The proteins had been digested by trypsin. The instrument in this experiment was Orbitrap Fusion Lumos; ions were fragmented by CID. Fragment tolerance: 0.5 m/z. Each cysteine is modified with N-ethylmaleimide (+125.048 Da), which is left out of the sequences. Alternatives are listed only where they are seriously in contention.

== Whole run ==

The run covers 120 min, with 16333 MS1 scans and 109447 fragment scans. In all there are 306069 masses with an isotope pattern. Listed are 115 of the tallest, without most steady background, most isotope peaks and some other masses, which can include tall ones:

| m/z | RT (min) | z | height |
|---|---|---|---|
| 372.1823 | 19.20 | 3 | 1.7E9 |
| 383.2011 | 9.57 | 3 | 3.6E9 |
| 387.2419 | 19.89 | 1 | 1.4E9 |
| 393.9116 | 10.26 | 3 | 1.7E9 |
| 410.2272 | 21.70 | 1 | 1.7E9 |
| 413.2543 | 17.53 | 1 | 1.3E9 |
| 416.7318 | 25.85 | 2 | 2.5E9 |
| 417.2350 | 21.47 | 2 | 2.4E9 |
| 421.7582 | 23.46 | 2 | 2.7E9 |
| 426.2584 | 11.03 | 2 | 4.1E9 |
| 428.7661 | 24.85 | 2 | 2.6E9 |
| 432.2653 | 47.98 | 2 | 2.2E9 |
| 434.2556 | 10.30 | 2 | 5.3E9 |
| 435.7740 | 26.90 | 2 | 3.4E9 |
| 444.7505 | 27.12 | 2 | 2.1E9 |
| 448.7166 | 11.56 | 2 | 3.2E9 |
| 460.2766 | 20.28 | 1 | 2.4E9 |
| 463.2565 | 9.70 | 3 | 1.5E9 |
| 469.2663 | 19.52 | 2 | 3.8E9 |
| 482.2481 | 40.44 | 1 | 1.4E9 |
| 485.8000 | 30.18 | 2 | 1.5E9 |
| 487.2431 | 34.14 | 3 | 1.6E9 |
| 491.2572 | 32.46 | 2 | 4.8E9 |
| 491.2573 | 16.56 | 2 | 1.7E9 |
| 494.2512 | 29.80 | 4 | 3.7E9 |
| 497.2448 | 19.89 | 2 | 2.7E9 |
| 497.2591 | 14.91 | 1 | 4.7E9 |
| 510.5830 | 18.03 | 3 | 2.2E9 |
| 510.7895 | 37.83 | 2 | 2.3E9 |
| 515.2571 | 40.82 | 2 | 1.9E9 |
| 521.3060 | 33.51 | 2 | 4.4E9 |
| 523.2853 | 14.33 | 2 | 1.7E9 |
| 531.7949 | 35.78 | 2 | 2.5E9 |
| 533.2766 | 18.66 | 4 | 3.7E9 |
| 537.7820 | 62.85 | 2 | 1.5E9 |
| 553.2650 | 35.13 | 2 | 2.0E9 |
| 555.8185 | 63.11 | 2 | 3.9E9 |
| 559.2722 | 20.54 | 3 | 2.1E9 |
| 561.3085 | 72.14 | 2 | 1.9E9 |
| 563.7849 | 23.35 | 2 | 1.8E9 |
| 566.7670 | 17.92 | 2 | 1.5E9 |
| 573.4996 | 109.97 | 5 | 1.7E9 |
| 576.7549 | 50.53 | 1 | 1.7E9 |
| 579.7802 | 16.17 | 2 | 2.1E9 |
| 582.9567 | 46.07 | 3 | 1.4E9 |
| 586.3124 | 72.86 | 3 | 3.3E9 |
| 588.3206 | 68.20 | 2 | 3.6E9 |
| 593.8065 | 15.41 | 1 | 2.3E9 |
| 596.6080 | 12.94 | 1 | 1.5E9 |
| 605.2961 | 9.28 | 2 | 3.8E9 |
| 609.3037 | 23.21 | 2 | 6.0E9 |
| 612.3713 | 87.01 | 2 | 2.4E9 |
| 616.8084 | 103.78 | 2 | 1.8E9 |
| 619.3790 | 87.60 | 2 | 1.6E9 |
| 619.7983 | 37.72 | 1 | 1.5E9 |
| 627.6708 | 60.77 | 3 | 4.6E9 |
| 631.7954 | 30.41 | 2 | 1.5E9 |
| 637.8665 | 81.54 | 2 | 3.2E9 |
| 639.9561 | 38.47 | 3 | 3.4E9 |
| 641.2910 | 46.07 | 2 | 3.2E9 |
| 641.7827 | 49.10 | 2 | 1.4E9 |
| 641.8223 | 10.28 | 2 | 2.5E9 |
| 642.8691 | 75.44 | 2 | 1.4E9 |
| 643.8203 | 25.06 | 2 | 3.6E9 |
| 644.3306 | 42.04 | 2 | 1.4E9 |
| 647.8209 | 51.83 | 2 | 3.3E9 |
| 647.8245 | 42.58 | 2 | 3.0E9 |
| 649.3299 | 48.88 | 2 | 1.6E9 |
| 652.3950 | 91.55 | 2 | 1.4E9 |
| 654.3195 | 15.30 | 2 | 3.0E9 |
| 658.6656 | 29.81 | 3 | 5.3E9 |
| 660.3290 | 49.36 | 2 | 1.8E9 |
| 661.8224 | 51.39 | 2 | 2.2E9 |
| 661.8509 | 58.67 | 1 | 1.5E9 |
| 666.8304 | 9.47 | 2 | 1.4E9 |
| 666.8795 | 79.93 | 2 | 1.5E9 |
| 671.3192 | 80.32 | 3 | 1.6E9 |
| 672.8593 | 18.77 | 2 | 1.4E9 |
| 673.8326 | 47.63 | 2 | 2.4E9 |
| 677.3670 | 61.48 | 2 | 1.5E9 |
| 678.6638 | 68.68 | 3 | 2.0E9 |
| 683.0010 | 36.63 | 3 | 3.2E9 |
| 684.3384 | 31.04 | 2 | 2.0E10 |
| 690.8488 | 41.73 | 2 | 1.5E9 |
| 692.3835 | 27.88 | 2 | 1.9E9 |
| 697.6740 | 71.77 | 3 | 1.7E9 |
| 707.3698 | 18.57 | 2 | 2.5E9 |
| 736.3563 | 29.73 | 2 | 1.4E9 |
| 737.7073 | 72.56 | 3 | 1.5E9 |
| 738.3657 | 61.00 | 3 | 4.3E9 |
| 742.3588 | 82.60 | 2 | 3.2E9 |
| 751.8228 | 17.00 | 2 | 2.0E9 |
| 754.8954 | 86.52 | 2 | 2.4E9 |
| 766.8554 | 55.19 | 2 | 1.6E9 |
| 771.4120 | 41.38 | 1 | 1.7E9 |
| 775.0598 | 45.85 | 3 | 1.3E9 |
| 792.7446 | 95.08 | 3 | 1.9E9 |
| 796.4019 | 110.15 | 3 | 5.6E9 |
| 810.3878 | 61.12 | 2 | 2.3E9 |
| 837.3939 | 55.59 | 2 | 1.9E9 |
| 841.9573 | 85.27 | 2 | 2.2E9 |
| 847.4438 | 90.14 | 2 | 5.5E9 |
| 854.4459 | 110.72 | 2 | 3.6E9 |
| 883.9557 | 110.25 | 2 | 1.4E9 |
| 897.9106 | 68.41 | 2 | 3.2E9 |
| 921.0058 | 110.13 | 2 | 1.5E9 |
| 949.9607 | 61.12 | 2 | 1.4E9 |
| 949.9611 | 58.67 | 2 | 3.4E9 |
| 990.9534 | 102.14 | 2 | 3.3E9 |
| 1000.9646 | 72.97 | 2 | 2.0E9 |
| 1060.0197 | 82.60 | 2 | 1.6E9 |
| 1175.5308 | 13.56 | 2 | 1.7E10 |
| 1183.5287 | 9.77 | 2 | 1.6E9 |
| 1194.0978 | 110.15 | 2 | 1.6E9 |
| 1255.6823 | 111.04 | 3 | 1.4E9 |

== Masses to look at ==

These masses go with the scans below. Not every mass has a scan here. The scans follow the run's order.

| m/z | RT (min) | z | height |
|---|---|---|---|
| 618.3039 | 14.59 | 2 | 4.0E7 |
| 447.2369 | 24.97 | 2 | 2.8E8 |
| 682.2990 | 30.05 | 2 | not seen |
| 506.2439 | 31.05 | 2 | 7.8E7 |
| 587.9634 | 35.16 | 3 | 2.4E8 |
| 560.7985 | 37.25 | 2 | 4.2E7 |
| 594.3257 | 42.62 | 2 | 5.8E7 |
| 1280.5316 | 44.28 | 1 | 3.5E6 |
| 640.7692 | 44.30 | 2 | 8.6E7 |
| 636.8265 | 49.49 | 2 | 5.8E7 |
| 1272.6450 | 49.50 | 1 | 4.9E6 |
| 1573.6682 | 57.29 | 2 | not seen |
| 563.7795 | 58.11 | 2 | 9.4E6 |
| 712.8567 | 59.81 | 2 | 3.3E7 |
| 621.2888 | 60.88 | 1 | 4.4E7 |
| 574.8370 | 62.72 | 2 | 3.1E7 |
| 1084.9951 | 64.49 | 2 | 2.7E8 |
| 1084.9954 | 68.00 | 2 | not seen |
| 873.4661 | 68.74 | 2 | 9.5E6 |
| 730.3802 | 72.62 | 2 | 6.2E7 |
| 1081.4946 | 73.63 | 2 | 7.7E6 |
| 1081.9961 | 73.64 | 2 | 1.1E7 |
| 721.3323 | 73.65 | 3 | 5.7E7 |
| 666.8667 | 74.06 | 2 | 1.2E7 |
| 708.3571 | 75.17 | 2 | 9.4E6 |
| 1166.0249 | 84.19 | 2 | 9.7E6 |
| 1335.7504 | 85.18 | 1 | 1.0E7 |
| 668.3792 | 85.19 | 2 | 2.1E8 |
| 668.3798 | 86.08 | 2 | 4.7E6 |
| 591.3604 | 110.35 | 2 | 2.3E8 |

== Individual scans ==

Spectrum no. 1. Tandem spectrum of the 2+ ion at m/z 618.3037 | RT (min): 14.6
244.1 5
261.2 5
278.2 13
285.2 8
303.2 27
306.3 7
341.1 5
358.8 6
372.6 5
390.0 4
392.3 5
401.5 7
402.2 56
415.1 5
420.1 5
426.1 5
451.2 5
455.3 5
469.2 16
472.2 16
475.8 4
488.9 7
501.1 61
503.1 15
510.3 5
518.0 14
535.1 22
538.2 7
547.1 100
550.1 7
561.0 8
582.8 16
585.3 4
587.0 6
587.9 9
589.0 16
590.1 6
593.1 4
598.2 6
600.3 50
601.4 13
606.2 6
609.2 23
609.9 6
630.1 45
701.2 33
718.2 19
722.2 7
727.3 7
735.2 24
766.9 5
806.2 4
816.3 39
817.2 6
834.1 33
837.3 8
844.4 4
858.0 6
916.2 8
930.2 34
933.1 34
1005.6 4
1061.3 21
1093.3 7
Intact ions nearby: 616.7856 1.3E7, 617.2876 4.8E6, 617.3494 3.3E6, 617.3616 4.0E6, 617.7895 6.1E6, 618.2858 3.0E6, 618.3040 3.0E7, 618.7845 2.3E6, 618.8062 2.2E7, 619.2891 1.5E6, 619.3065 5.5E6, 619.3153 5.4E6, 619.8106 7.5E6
Identified fragments:
m/z 303.2: y2
m/z 402.2: y3
m/z 501.1: y4
m/z 630.1: y5
m/z 701.2: y6
m/z 816.3: y7
m/z 930.2: y8
m/z 1093.3: y9
m/z 547.1: y9++
m/z 582.8: y10++
m/z 420.1: b4
m/z 535.1: b5
m/z 606.2: b6
m/z 735.2: b7
m/z 834.1: b8
m/z 933.1: b9
m/z 1061.3: b10
m/z 285.2: y2-H2O
m/z 518.0: b5-NH3
m/z 587.9: b6-H2O
m/z 589.0: b6-NH3
m/z 718.2: b7-NH3
m/z 916.2: b9-NH3
m/z 278.2: a3
m/z 806.2: a8
m/z 609.2: p-H2O++
m/z 590.1: b6-NH3 iso1
Top candidate: AAYNDAEVVQR
Posterior probability: 0.99

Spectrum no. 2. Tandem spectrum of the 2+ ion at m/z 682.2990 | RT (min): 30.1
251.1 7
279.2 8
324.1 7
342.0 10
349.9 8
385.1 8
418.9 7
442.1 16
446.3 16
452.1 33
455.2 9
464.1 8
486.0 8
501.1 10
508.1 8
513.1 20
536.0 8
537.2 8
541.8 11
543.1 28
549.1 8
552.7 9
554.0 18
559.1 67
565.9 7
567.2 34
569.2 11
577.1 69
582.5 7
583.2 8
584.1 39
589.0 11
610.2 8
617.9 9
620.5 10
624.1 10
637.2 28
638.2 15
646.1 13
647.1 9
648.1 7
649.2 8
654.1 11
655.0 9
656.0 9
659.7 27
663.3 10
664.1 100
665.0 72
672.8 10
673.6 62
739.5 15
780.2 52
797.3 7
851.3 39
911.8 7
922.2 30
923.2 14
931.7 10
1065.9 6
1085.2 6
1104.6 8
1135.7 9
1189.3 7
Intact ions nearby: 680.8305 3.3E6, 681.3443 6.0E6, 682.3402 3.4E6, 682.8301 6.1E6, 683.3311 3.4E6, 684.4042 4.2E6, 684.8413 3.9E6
Identified fragments:
m/z 452.1: y3
m/z 567.2: y4
m/z 780.2: y6
m/z 851.3: y7
m/z 442.1: b3
m/z 513.1: b4
m/z 584.1: b5
m/z 797.3: b7
m/z 1189.3: b10
m/z 549.1: y4-H2O
m/z 251.1: a2
m/z 673.6: p-H2O++
Top candidate: DYYAAVNDYNR
Posterior probability: 0.99

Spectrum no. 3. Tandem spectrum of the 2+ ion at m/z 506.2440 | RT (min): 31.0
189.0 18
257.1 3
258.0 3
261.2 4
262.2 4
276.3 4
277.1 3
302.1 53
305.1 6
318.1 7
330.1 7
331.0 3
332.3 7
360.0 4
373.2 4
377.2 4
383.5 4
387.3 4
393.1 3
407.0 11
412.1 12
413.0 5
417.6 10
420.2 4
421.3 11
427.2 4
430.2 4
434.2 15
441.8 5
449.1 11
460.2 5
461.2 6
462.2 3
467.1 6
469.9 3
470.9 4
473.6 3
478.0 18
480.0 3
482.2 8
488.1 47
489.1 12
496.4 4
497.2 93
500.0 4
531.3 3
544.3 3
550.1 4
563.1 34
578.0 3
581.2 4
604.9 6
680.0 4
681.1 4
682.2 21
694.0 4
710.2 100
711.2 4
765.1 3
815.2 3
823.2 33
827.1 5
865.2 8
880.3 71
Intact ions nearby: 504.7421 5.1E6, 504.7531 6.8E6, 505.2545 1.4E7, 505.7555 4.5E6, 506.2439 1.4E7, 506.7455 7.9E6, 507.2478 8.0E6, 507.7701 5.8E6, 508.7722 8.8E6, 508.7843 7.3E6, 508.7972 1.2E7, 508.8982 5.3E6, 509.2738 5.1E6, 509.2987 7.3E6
Identified fragments:
m/z 305.1: y3
m/z 434.2: y4
m/z 563.1: y5
m/z 710.2: y6
m/z 823.2: y7
m/z 412.1: y7++
m/z 880.3: y8
m/z 189.0: b2
m/z 302.1: b3
m/z 449.1: b4
m/z 578.0: b5
m/z 865.2: b8
m/z 497.2: p-H2O++
m/z 711.2: y6 iso1
Top candidate: MGLFEETGK
Posterior probability: 0.99

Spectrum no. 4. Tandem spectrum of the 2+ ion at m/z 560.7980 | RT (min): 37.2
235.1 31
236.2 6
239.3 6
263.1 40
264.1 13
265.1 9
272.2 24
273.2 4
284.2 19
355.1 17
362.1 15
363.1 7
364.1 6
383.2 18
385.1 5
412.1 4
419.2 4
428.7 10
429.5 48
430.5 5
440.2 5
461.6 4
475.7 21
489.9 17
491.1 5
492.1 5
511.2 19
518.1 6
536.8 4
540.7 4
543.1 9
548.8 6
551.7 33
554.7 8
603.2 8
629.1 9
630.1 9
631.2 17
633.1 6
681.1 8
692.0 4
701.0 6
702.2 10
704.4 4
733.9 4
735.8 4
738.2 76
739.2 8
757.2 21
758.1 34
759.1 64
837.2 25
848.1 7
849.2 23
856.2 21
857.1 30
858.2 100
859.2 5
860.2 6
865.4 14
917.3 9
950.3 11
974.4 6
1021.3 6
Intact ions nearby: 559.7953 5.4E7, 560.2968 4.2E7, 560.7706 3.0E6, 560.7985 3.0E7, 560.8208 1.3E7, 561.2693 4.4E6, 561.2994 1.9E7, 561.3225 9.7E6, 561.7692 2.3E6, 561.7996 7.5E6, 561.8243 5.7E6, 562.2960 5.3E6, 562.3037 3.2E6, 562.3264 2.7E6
Identified fragments:
m/z 272.2: y2
m/z 419.2: y3
m/z 603.2: y5
m/z 759.1: y6
m/z 1021.3: y8
m/z 511.2: y8++
m/z 362.1: b3
m/z 518.1: b4
m/z 702.2: b6
m/z 849.2: b7
m/z 551.7: p-H2O++
Top candidate: VDFRPSFPR
Posterior probability: 0.85

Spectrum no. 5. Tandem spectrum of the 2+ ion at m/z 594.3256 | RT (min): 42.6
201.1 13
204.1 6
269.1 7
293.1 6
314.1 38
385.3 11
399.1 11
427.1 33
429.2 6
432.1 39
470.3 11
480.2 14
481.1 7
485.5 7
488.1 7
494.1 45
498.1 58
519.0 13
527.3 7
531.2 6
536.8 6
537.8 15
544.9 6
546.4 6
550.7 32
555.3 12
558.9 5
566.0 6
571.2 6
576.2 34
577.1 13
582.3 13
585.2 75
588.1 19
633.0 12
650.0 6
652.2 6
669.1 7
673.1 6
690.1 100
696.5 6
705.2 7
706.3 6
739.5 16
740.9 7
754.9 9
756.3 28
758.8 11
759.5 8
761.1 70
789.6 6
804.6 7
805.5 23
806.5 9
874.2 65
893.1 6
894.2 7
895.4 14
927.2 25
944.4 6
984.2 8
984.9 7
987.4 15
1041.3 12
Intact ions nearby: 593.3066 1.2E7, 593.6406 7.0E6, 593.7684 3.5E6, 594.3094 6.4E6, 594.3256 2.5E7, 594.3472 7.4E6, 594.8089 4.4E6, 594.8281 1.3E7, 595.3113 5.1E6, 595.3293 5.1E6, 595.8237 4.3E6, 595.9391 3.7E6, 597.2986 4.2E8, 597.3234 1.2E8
Identified fragments:
m/z 204.1: y2
m/z 432.1: y4
m/z 519.0: y5
m/z 633.0: y6
m/z 690.1: y7
m/z 761.1: y8
m/z 874.2: y9
m/z 987.4: y10
m/z 494.1: y10++
m/z 550.7: y11++
m/z 201.1: b2
m/z 314.1: b3
m/z 427.1: b4
m/z 498.1: b5
m/z 555.3: b6
m/z 669.1: b7
m/z 756.3: b8
m/z 984.2: b10
m/z 1041.3: b11
m/z 673.1: y7-NH3
m/z 480.2: b5-H2O
m/z 652.2: b7-NH3
m/z 399.1: a4
m/z 470.3: a5
m/z 527.3: a6
m/z 585.2: p-H2O++
Top candidate: SLIIAGNSPMGK
Posterior probability: 0.99

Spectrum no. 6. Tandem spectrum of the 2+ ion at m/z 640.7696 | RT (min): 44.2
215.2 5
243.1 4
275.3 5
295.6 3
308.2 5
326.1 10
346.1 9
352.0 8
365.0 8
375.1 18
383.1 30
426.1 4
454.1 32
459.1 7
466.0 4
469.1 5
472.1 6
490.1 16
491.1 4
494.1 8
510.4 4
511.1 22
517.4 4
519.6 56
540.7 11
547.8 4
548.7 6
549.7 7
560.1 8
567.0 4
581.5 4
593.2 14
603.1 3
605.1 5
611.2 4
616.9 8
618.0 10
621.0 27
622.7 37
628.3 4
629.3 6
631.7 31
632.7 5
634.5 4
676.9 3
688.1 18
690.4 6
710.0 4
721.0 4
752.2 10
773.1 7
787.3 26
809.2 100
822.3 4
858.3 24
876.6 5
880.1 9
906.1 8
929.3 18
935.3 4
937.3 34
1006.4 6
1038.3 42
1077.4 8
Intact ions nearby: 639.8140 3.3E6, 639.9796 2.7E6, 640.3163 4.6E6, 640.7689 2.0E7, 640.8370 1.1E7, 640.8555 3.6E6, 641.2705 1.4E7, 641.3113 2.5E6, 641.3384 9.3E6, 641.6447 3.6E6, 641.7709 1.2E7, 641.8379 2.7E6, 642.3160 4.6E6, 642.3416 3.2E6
Identified fragments:
m/z 375.1: y2
m/z 490.1: y3
m/z 621.0: y4
m/z 752.2: y5
m/z 809.2: y6
m/z 880.1: y7
m/z 937.3: y8
m/z 469.1: y8++
m/z 1038.3: y9
m/z 519.6: y9++
m/z 243.1: b2
m/z 906.1: b9
m/z 603.1: y4-H2O
m/z 326.1: b3-H2O
m/z 383.1: b4-H2O
m/z 454.1: b5-H2O
m/z 511.1: b6-H2O
m/z 773.1: b8-H2O
m/z 631.7: p-H2O++
m/z 491.1: y3 iso1
Top candidate: EITGAGMMDCK
Posterior probability: 0.99

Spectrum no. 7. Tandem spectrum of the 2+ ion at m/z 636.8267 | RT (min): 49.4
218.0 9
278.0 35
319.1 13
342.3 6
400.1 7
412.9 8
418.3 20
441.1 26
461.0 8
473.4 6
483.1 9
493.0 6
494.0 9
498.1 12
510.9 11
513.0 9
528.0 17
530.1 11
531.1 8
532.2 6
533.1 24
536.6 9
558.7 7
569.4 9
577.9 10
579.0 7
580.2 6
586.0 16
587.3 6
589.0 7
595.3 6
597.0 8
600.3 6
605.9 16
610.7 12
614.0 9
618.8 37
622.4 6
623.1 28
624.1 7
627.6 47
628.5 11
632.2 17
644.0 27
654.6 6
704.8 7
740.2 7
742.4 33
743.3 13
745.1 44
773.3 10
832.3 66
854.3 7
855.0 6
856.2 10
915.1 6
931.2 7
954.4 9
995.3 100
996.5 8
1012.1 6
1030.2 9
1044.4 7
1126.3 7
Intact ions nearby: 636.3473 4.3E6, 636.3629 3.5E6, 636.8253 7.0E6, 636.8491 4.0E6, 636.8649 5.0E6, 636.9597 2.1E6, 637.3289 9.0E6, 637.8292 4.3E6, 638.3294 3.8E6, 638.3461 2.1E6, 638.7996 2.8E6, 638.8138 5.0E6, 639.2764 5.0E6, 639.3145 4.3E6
Identified fragments:
m/z 218.0: y2
m/z 319.1: y3
m/z 418.3: y4
m/z 533.1: y5
m/z 632.2: y6
m/z 745.1: y7
m/z 832.3: y8
m/z 995.3: y9
m/z 498.1: y9++
m/z 278.0: b2
m/z 441.1: b3
m/z 528.0: b4
m/z 740.2: b6
m/z 954.4: b8
m/z 1126.3: b10
m/z 400.1: y4-H2O
m/z 510.9: b4-NH3
m/z 623.1: b5-H2O
m/z 412.9: a3
m/z 627.6: p-H2O++
m/z 996.5: y9 iso1
Top candidate: YNYSIVDVTAK
Posterior probability: 0.99

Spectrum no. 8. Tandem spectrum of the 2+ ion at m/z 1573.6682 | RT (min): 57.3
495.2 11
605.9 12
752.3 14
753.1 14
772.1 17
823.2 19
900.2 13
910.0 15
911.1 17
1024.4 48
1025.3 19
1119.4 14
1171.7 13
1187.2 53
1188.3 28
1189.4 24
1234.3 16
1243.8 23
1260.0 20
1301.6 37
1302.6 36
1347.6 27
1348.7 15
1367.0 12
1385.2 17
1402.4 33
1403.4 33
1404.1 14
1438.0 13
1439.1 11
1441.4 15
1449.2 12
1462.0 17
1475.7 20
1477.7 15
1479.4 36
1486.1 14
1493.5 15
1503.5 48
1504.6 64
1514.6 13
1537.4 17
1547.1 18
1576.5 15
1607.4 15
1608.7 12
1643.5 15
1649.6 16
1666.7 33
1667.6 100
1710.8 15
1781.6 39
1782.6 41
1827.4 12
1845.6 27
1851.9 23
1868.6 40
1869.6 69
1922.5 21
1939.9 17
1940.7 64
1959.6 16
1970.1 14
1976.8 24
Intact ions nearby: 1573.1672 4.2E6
Identified fragments:
m/z 495.2: y4
m/z 752.3: y6
m/z 823.2: y7
m/z 1024.4: y9
m/z 1187.2: y10
m/z 1301.6: y11
m/z 1402.4: y12
m/z 1503.5: y13
m/z 1666.7: y14
m/z 1781.6: y15
m/z 1868.6: y16
m/z 1939.9: y17
m/z 1119.4: b10
m/z 1479.4: b14
m/z 1649.6: y14-NH3
m/z 772.1: b7-H2O
m/z 900.2: b8-H2O
m/z 1347.6: b13-NH3
m/z 1940.7: b18-H2O
m/z 1025.3: y9 iso1
m/z 1302.6: y11 iso1
m/z 1348.7: b13-NH3 iso1
m/z 1403.4: y12 iso1
m/z 1782.6: y15 iso1
Top candidate: GTGYTYFQSNSASDYTTNYNSAEQQGYK with an M+1 precursor
Posterior probability: 0.98

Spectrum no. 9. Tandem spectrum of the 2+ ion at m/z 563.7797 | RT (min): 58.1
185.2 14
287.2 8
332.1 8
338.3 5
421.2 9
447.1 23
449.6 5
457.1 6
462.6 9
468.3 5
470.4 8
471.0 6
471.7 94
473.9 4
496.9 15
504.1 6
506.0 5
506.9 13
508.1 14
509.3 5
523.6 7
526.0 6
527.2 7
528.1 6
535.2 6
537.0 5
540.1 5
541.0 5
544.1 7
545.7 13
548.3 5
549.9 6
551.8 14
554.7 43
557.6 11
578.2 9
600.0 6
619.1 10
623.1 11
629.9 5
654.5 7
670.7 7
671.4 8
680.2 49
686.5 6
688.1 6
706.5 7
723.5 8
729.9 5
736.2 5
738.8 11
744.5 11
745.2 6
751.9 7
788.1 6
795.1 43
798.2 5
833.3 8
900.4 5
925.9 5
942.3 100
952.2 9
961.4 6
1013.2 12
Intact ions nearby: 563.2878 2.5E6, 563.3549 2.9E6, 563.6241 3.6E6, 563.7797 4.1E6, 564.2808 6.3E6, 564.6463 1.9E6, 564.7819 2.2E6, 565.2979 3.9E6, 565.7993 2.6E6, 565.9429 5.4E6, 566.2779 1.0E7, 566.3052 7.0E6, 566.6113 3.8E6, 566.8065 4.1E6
Identified fragments:
m/z 421.2: y3
m/z 508.1: y4
m/z 623.1: y5
m/z 680.2: y6
m/z 795.1: y7
m/z 942.3: y8
m/z 471.7: y8++
m/z 1013.2: y9
m/z 506.9: y9++
m/z 185.2: b2
m/z 332.1: b3
m/z 447.1: b4
m/z 504.1: b5
m/z 619.1: b6
m/z 952.2: b9
m/z 462.6: y8-H2O++
m/z 688.1: b7-H2O
m/z 554.7: p-H2O++
Top candidate: LAFDGDSFVR
Posterior probability: 0.99

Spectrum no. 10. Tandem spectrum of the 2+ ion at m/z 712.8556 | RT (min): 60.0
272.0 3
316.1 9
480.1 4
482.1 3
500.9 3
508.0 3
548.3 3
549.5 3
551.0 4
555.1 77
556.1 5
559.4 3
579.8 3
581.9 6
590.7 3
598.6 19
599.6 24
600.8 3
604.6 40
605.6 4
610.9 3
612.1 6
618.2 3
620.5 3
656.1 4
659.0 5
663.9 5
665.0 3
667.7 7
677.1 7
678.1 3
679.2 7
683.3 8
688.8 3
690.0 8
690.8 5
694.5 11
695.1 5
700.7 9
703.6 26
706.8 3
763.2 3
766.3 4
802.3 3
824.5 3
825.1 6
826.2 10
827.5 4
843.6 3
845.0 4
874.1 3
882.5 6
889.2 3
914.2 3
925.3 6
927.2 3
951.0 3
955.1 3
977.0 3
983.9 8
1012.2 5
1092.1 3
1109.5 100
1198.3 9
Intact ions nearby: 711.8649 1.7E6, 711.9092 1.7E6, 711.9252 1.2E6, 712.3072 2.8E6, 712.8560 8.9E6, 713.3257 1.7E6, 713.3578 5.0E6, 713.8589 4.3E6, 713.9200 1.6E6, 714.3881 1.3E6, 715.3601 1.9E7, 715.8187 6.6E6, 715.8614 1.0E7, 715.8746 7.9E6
Identified fragments:
m/z 480.1: y4
m/z 1109.5: y10
m/z 555.1: y10++
m/z 604.6: y11++
m/z 316.1: b3
m/z 703.6: p-H2O++
Top candidate: TDVPGQYLAFEGK
Posterior probability: 0.99

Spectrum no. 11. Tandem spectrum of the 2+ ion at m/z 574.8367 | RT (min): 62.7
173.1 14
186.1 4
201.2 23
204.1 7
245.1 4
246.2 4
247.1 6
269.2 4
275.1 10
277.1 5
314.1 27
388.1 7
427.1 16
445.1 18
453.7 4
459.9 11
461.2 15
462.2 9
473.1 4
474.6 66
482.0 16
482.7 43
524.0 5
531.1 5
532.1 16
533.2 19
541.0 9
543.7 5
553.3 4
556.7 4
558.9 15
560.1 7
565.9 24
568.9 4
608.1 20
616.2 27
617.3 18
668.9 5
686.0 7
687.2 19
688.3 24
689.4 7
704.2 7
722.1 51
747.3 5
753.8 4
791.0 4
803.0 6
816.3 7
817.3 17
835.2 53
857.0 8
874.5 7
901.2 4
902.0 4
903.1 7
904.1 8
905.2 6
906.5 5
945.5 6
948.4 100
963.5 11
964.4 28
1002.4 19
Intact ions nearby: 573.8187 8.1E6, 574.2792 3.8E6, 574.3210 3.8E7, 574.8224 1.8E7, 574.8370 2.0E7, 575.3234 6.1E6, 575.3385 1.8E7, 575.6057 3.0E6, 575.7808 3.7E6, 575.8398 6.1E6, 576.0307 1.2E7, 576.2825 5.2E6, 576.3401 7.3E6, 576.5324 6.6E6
Identified fragments:
m/z 204.1: y2
m/z 275.1: y3
m/z 388.1: y4
m/z 445.1: y5
m/z 608.1: y6
m/z 722.1: y7
m/z 835.2: y8
m/z 948.4: y9
m/z 474.6: y9++
m/z 531.1: y10++
m/z 201.2: b2
m/z 314.1: b3
m/z 427.1: b4
m/z 541.0: b5
m/z 874.5: b8
m/z 945.5: b9
m/z 1002.4: b10
m/z 687.2: b6-NH3
m/z 173.1: a2
m/z 565.9: p-H2O++
Top candidate: SILLNYGLAGK
Posterior probability: 0.99

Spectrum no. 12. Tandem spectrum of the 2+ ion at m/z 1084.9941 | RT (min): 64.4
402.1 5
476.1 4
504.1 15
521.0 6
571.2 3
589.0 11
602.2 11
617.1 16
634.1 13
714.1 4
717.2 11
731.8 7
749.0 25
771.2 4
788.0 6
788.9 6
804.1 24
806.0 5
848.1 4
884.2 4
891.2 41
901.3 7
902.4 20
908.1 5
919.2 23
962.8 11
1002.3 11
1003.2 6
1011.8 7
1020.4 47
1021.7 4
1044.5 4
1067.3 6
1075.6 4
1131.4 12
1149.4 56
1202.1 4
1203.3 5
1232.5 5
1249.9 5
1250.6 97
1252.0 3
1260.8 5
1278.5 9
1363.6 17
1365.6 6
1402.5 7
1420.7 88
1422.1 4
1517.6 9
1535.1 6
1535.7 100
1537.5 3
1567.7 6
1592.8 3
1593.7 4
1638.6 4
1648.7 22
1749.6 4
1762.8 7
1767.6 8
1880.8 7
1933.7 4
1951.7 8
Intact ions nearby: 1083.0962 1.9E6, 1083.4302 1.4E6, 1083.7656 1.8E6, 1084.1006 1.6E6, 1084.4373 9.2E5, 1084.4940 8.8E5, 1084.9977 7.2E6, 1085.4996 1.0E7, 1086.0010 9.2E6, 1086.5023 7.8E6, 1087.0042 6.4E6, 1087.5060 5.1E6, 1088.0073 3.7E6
Identified fragments:
m/z 402.1: y4
m/z 602.2: y6
m/z 717.2: y7
m/z 804.1: y8
m/z 891.2: y9
m/z 1020.4: y10
m/z 1149.4: y11
m/z 1250.6: y12
m/z 1363.6: y13
m/z 1420.7: y14
m/z 1535.7: y15
m/z 1648.7: y16
m/z 1762.8: y17
m/z 521.0: b5
m/z 634.1: b6
m/z 749.0: b7
m/z 806.0: b8
m/z 919.2: b9
m/z 1278.5: b12
m/z 1365.6: b13
m/z 1567.7: b15
m/z 1638.6: b16
m/z 1767.6: b17
m/z 1880.8: b18
m/z 1951.7: b19
m/z 1232.5: y12-H2O
m/z 1402.5: y14-H2O
m/z 1517.6: y15-H2O
m/z 504.1: b5-NH3
m/z 617.1: b6-NH3
m/z 788.0: b8-H2O
m/z 901.3: b9-H2O
m/z 902.4: b9-NH3
m/z 1749.6: b17-H2O
m/z 1933.7: b19-H2O
m/z 1002.3: b10-H2O or y10-H2O
m/z 1131.4: b11-H2O or y11-H2O
Top candidate: YGDANIDGLTEESSDAELAAK
Posterior probability: 0.99

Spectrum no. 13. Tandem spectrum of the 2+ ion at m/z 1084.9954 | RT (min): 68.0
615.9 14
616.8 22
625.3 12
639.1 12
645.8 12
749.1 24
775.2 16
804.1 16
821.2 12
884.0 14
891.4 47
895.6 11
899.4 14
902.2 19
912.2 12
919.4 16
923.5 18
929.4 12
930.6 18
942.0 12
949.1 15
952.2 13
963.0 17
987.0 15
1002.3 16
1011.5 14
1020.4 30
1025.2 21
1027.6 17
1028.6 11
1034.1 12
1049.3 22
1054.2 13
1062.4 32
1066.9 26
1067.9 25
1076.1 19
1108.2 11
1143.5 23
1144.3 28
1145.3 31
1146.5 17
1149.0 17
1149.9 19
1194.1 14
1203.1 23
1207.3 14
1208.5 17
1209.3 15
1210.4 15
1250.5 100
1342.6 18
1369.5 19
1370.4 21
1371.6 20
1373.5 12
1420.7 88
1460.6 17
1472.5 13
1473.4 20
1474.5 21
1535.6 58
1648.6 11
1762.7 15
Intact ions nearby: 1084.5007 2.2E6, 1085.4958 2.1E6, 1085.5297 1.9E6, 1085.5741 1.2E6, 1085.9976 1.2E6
The same precursor as scan 12, but 4 min later. Shared peaks include that scan's b7, b9, y9, y12, y14, y15, y16 and y17.
Identified fragments:
m/z 891.4: y9
m/z 1250.5: y12
m/z 1420.7: y14
m/z 1535.6: y15
m/z 1648.6: y16
m/z 1762.7: y17
m/z 749.1: b7
m/z 919.4: b9
m/z 1002.3: b10-H2O or y10-H2O
m/z 1020.4: y10 or b10
m/z 1076.1: p-H2O++
Top candidate: YGDANIDGLTEESSDAELAAK
Posterior probability: 0.90

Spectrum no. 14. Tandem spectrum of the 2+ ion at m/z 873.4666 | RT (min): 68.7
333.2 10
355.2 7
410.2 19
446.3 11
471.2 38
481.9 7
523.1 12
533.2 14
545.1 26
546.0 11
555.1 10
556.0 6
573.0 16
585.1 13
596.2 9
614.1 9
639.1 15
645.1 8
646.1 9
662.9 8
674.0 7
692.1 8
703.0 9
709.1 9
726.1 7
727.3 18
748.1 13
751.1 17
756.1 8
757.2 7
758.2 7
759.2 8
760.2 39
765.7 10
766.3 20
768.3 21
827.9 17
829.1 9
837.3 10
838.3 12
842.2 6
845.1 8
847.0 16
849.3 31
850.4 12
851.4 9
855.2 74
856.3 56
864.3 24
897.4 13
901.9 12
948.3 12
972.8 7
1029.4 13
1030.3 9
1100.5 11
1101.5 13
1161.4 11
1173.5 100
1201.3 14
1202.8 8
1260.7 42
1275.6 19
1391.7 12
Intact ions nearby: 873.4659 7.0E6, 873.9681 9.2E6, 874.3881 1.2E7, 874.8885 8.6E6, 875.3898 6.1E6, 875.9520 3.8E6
Identified fragments:
m/z 471.2: y4
m/z 585.1: y5
m/z 748.1: y6
m/z 849.3: y7
m/z 948.3: y8
m/z 1173.5: y10
m/z 1260.7: y11
m/z 1391.7: y12
m/z 760.2: y13++
m/z 355.2: b3
m/z 573.0: b5
m/z 897.4: b8
m/z 1161.4: b10
m/z 1275.6: b11
m/z 555.1: b5-H2O
m/z 545.1: a5
m/z 864.3: p-H2O++
m/z 850.4: y7 iso1
Top candidate: LLQMSPQVTYNPNLK
Posterior probability: 0.99

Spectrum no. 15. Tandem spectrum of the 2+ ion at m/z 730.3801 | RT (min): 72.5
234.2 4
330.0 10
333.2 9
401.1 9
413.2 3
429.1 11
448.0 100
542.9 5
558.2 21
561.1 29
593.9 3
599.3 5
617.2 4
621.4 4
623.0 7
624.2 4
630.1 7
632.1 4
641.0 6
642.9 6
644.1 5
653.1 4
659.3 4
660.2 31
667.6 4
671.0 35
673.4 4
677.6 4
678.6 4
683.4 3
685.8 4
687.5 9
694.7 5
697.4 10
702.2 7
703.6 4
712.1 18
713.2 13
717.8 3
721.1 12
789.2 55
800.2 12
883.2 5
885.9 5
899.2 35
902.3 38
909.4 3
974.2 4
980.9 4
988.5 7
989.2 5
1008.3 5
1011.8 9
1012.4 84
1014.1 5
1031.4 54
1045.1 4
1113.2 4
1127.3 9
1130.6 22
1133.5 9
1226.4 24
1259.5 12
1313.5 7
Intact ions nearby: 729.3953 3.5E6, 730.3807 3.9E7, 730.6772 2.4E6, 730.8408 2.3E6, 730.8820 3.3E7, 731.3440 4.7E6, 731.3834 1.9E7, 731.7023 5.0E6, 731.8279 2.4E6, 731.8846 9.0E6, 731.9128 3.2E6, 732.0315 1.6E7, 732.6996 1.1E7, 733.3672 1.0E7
Identified fragments:
m/z 333.2: y3
m/z 448.0: y4
m/z 561.1: y5
m/z 660.2: y6
m/z 789.2: y7
m/z 902.3: y8
m/z 1031.4: y9
m/z 1130.6: y10
m/z 1259.5: y11
m/z 630.1: y11++
m/z 694.7: y12++
m/z 330.0: b3
m/z 429.1: b4
m/z 558.2: b5
m/z 671.0: b6
m/z 800.2: b7
m/z 899.2: b8
m/z 1012.4: b9
m/z 1127.3: b10
m/z 1226.4: b11
m/z 1313.5: b12
m/z 653.1: b6-H2O
m/z 401.1: a4
m/z 721.1: p-H2O++
Top candidate: AEEVEIEVLDVSK
Posterior probability: 0.99

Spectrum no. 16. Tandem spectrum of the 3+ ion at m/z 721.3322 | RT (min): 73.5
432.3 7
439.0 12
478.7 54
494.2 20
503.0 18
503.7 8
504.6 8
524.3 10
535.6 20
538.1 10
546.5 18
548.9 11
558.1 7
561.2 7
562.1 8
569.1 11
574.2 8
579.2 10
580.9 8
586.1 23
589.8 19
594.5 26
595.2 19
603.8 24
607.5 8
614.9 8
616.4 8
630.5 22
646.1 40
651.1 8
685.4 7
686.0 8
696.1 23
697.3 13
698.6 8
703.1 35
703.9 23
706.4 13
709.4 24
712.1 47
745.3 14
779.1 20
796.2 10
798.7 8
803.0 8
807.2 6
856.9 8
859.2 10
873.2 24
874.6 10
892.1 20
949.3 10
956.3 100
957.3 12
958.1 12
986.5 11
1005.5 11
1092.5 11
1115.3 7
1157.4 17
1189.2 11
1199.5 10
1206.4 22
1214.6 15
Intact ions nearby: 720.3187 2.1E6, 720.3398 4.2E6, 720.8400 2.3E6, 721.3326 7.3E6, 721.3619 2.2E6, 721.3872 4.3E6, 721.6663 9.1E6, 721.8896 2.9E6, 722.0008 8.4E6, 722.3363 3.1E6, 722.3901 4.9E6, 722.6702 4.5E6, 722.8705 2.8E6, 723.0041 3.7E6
Identified fragments:
m/z 548.9: y5
m/z 696.1: y6
m/z 859.2: y7
m/z 956.3: y8
m/z 478.7: y8++
m/z 535.6: y9++
m/z 1157.4: y10
m/z 579.2: y10++
m/z 892.1: b6
m/z 1005.5: b7
m/z 1092.5: b8
m/z 546.5: b8++
m/z 1206.4: b9
m/z 603.8: b9++
m/z 807.2: b12++
m/z 957.3: y8 iso1
Top candidate: ERYQEWLSNPYFDADTK
Posterior probability: 0.99

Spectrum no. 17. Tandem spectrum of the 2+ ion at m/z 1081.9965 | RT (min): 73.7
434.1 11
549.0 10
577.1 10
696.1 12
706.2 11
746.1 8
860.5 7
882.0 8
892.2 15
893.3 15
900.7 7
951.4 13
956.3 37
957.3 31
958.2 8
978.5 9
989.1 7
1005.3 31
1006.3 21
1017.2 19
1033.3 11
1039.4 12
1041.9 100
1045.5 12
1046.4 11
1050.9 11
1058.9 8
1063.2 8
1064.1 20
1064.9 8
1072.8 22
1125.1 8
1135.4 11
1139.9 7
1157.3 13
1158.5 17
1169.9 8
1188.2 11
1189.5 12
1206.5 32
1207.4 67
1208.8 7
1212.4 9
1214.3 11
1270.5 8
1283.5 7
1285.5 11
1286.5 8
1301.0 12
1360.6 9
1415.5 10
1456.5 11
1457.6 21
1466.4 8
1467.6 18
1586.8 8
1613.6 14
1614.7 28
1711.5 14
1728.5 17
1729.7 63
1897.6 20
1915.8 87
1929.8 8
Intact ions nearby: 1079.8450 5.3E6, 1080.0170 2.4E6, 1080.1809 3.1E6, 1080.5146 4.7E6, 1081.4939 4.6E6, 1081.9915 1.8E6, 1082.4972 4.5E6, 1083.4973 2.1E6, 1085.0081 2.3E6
Identified fragments:
m/z 434.1: y4
m/z 549.0: y5
m/z 696.1: y6
m/z 956.3: y8
m/z 1157.3: y10
m/z 1270.5: y11
m/z 1456.5: y12
m/z 1017.2: y16++
m/z 577.1: b4
m/z 706.2: b5
m/z 892.2: b6
m/z 1005.3: b7
m/z 1206.5: b9
m/z 1466.4: b11
m/z 1613.6: b12
m/z 1728.5: b13
m/z 1285.5: b10-H2O
m/z 1006.3: b7 iso1
Top candidate: ERYQEWLSNPYFDADTK with an M+1 precursor
Posterior probability: 0.75
Also possible: ERYQEWLSN[Deamidated]PYFDADTK (prob. 0.20)

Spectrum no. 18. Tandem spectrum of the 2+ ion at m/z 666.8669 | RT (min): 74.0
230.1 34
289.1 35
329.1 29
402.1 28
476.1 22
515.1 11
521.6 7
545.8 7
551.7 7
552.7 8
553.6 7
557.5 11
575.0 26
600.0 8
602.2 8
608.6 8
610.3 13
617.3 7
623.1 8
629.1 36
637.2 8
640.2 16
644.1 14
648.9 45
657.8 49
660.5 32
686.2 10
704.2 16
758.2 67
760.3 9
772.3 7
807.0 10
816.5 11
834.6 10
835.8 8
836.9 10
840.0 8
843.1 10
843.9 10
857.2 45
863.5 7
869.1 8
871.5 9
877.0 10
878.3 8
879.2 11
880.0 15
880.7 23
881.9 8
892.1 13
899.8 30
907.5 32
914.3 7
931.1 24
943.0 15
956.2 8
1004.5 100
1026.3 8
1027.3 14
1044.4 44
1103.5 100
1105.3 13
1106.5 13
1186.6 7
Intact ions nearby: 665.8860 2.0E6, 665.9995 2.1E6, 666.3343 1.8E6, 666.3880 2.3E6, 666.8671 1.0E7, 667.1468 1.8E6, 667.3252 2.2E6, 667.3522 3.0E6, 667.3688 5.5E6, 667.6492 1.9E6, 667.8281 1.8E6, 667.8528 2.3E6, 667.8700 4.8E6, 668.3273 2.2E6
Identified fragments:
m/z 289.1: y2
m/z 402.1: y3
m/z 515.1: y4
m/z 629.1: y5
m/z 758.2: y6
m/z 857.2: y7
m/z 1004.5: y8
m/z 1103.5: y9
m/z 230.1: b2
m/z 329.1: b3
m/z 476.1: b4
m/z 704.2: b6
m/z 1044.4: b9
m/z 686.2: b6-H2O
m/z 914.3: b8-NH3
m/z 1026.3: b9-H2O
m/z 1027.3: b9-NH3
m/z 657.8: p-H2O++
Top candidate: TQVFVENLLNR
Posterior probability: 0.99

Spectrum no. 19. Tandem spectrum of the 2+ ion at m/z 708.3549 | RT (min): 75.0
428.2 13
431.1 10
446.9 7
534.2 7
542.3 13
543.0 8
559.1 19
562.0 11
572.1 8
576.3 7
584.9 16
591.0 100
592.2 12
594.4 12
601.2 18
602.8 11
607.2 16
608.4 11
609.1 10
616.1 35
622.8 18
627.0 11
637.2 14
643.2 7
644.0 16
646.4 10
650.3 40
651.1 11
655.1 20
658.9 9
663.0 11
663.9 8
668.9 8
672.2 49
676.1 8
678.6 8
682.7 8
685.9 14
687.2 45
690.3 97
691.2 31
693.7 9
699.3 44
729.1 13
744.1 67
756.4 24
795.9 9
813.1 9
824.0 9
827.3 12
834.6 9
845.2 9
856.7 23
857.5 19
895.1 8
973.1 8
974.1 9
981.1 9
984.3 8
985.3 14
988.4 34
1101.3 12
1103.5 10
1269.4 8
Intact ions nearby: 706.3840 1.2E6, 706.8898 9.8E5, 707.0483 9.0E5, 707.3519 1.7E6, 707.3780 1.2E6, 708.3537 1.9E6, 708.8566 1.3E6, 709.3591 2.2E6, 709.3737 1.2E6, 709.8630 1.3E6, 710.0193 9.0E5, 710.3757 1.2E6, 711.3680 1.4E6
Identified fragments:
m/z 687.2: y6
m/z 744.1: y7
m/z 988.4: y9
m/z 1101.3: y10
m/z 428.2: b4
m/z 559.1: b5
m/z 672.2: b6
m/z 729.1: b7
m/z 984.3: b10
m/z 1269.4: b12
m/z 572.1: y5-H2O
m/z 542.3: b5-NH3 or y10-H2O++
m/z 699.3: p-H2O++
Top candidate: SNILMLGPTGCGK
Posterior probability: 0.99

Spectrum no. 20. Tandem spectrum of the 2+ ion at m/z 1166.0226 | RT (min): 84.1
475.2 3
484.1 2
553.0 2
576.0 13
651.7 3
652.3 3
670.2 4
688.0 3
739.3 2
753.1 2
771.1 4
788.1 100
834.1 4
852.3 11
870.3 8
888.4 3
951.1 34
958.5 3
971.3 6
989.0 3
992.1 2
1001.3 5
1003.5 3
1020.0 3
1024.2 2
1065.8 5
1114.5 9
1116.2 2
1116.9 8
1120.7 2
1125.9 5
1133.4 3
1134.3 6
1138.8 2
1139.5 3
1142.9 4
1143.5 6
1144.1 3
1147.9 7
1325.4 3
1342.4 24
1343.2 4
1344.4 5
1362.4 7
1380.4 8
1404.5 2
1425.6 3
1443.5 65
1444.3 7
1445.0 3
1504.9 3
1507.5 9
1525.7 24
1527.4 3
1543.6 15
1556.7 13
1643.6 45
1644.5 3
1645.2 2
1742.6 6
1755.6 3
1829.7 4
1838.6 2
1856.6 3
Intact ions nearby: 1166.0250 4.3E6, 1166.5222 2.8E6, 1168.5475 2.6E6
Identified fragments:
m/z 475.2: y4
m/z 576.0: y5
m/z 788.1: y7
m/z 951.1: y8
m/z 1114.5: y9
m/z 1342.4: y10
m/z 1443.5: y11
m/z 1556.7: y12
m/z 1643.6: y13
m/z 1742.6: y14
m/z 1829.7: y15
m/z 1001.3: y17++
m/z 1065.8: y18++
m/z 688.0: b7
m/z 888.4: b9
m/z 1380.4: b12
m/z 1543.6: b13
m/z 1755.6: b15
m/z 1856.6: b16
m/z 1325.4: y10-NH3
m/z 1425.6: y11-H2O
m/z 484.1: b5-H2O
m/z 670.2: b7-H2O
m/z 870.3: b9-H2O
m/z 971.3: b10-H2O
m/z 1362.4: b12-H2O
m/z 1525.7: b13-H2O
m/z 1838.6: b16-H2O
m/z 1343.2: y10 iso1
m/z 1444.3: y11 iso1
m/z 1644.5: y13 iso1
Top candidate: SIEGDSVSITCYYPDTSVNR
Posterior probability: 0.99

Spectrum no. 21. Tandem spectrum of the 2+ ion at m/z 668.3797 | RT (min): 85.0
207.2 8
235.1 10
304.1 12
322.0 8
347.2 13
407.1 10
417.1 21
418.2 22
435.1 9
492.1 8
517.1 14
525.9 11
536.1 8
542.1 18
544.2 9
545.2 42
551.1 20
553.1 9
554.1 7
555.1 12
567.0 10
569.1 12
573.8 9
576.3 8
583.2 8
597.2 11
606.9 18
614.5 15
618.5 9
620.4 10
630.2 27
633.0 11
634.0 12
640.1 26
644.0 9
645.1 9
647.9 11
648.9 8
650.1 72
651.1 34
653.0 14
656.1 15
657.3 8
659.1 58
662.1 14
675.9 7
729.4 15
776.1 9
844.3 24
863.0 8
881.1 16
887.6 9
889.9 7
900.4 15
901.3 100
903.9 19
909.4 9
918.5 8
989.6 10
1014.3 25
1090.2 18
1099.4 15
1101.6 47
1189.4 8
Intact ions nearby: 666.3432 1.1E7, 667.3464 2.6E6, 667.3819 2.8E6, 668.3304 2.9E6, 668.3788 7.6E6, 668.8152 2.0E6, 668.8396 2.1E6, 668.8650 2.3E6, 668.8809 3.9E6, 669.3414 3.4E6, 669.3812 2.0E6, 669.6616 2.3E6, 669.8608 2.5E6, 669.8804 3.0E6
Identified fragments:
m/z 347.2: y3
m/z 418.2: y4
m/z 517.1: y5
m/z 630.2: y6
m/z 729.4: y7
m/z 844.3: y8
m/z 901.3: y9
m/z 1014.3: y10
m/z 1101.6: y11
m/z 235.1: b2
m/z 322.0: b3
m/z 435.1: b4
m/z 492.1: b5
m/z 918.5: b9
m/z 1189.4: b12
m/z 417.1: b4-H2O
m/z 900.4: b9-H2O
m/z 207.2: a2
m/z 407.1: a4
m/z 659.1: p-H2O++
Top candidate: YASIGDVIVATVK
Posterior probability: 0.99

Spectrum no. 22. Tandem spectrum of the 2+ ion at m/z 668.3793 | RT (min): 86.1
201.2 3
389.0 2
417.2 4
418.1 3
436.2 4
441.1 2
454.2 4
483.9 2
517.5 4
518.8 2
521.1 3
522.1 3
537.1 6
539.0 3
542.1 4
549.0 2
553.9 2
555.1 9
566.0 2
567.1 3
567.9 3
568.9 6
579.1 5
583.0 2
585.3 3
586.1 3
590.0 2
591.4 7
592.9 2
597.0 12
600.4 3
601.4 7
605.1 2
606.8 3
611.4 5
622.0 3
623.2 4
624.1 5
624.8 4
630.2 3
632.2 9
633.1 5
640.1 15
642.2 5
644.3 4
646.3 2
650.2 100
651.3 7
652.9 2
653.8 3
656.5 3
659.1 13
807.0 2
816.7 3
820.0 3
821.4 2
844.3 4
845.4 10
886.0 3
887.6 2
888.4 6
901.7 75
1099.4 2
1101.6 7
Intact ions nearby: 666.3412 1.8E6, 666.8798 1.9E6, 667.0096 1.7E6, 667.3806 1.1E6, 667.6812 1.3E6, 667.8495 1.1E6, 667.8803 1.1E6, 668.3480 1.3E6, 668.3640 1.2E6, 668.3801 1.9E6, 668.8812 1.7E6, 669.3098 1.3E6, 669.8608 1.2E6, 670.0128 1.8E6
The same precursor as scan 21. The peaks in common include scan 21's y5, y9 and y11.
Identified fragments:
m/z 517.5: y5
m/z 901.7: y9
m/z 1101.6: y11
m/z 659.1: p-H2O++
Top candidate: YASIGDVIVATVK
Posterior probability: 0.98

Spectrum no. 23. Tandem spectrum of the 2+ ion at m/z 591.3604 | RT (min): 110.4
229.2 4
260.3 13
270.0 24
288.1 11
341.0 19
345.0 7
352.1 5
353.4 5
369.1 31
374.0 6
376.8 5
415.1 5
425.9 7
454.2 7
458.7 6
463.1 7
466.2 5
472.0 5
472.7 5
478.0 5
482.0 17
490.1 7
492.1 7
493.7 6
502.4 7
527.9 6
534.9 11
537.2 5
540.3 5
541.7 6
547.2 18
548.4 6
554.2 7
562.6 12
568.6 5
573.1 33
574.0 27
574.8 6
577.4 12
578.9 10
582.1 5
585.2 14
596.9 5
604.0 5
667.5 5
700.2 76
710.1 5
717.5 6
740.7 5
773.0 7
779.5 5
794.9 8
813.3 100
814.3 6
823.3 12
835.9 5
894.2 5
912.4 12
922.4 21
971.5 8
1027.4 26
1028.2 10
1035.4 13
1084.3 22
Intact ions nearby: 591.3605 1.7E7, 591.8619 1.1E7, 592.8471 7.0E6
Identified fragments:
m/z 260.3: y2
m/z 472.0: y4
m/z 585.2: y5
m/z 700.2: y6
m/z 813.3: y7
m/z 912.4: y8
m/z 1027.4: y9
m/z 1084.3: y10
m/z 270.0: b3
m/z 369.1: b4
m/z 482.0: b5
m/z 710.1: b7
m/z 823.3: b8
m/z 922.4: b9
m/z 1035.4: b10
m/z 578.9: b6-H2O
m/z 341.0: a4 or y3-H2O
m/z 814.3: y7 iso1
m/z 1028.2: y9 iso1
Top candidate: PGDVLDLLVIK
Posterior probability: 0.99

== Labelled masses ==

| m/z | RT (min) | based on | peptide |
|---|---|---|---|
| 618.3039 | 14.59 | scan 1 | AAYNDAEVVQR |
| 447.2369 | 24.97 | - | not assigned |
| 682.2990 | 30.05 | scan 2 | DYYAAVNDYNR |
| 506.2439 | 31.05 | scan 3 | MGLFEETGK |
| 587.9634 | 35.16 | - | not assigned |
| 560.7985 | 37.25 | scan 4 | VDFRPSFPR |
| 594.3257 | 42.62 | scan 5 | SLIIAGNSPMGK |
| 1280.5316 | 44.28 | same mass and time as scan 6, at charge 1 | EITGAGMMDCK |
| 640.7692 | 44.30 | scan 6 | EITGAGMMDCK |
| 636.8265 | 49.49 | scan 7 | YNYSIVDVTAK |
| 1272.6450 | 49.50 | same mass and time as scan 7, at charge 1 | YNYSIVDVTAK |
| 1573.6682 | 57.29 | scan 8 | GTGYTYFQSNSASDYTTNYNSAEQQGYK with an M+1 precursor |
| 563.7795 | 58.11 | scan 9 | LAFDGDSFVR |
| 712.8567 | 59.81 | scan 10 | TDVPGQYLAFEGK |
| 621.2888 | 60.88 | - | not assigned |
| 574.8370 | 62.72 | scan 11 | SILLNYGLAGK |
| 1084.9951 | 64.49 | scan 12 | YGDANIDGLTEESSDAELAAK |
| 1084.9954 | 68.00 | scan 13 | YGDANIDGLTEESSDAELAAK |
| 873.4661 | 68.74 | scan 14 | LLQMSPQVTYNPNLK |
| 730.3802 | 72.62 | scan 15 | AEEVEIEVLDVSK |
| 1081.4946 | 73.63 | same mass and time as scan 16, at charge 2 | ERYQEWLSNPYFDADTK |
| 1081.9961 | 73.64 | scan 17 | ERYQEWLSNPYFDADTK with an M+1 precursor (uncertain) |
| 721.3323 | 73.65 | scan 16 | ERYQEWLSNPYFDADTK |
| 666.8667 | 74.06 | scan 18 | TQVFVENLLNR |
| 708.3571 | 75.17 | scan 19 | SNILMLGPTGCGK |
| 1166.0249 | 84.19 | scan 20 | SIEGDSVSITCYYPDTSVNR |
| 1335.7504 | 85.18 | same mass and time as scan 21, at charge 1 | YASIGDVIVATVK |
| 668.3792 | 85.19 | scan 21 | YASIGDVIVATVK |
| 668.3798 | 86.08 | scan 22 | YASIGDVIVATVK |
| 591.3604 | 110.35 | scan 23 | PGDVLDLLVIK |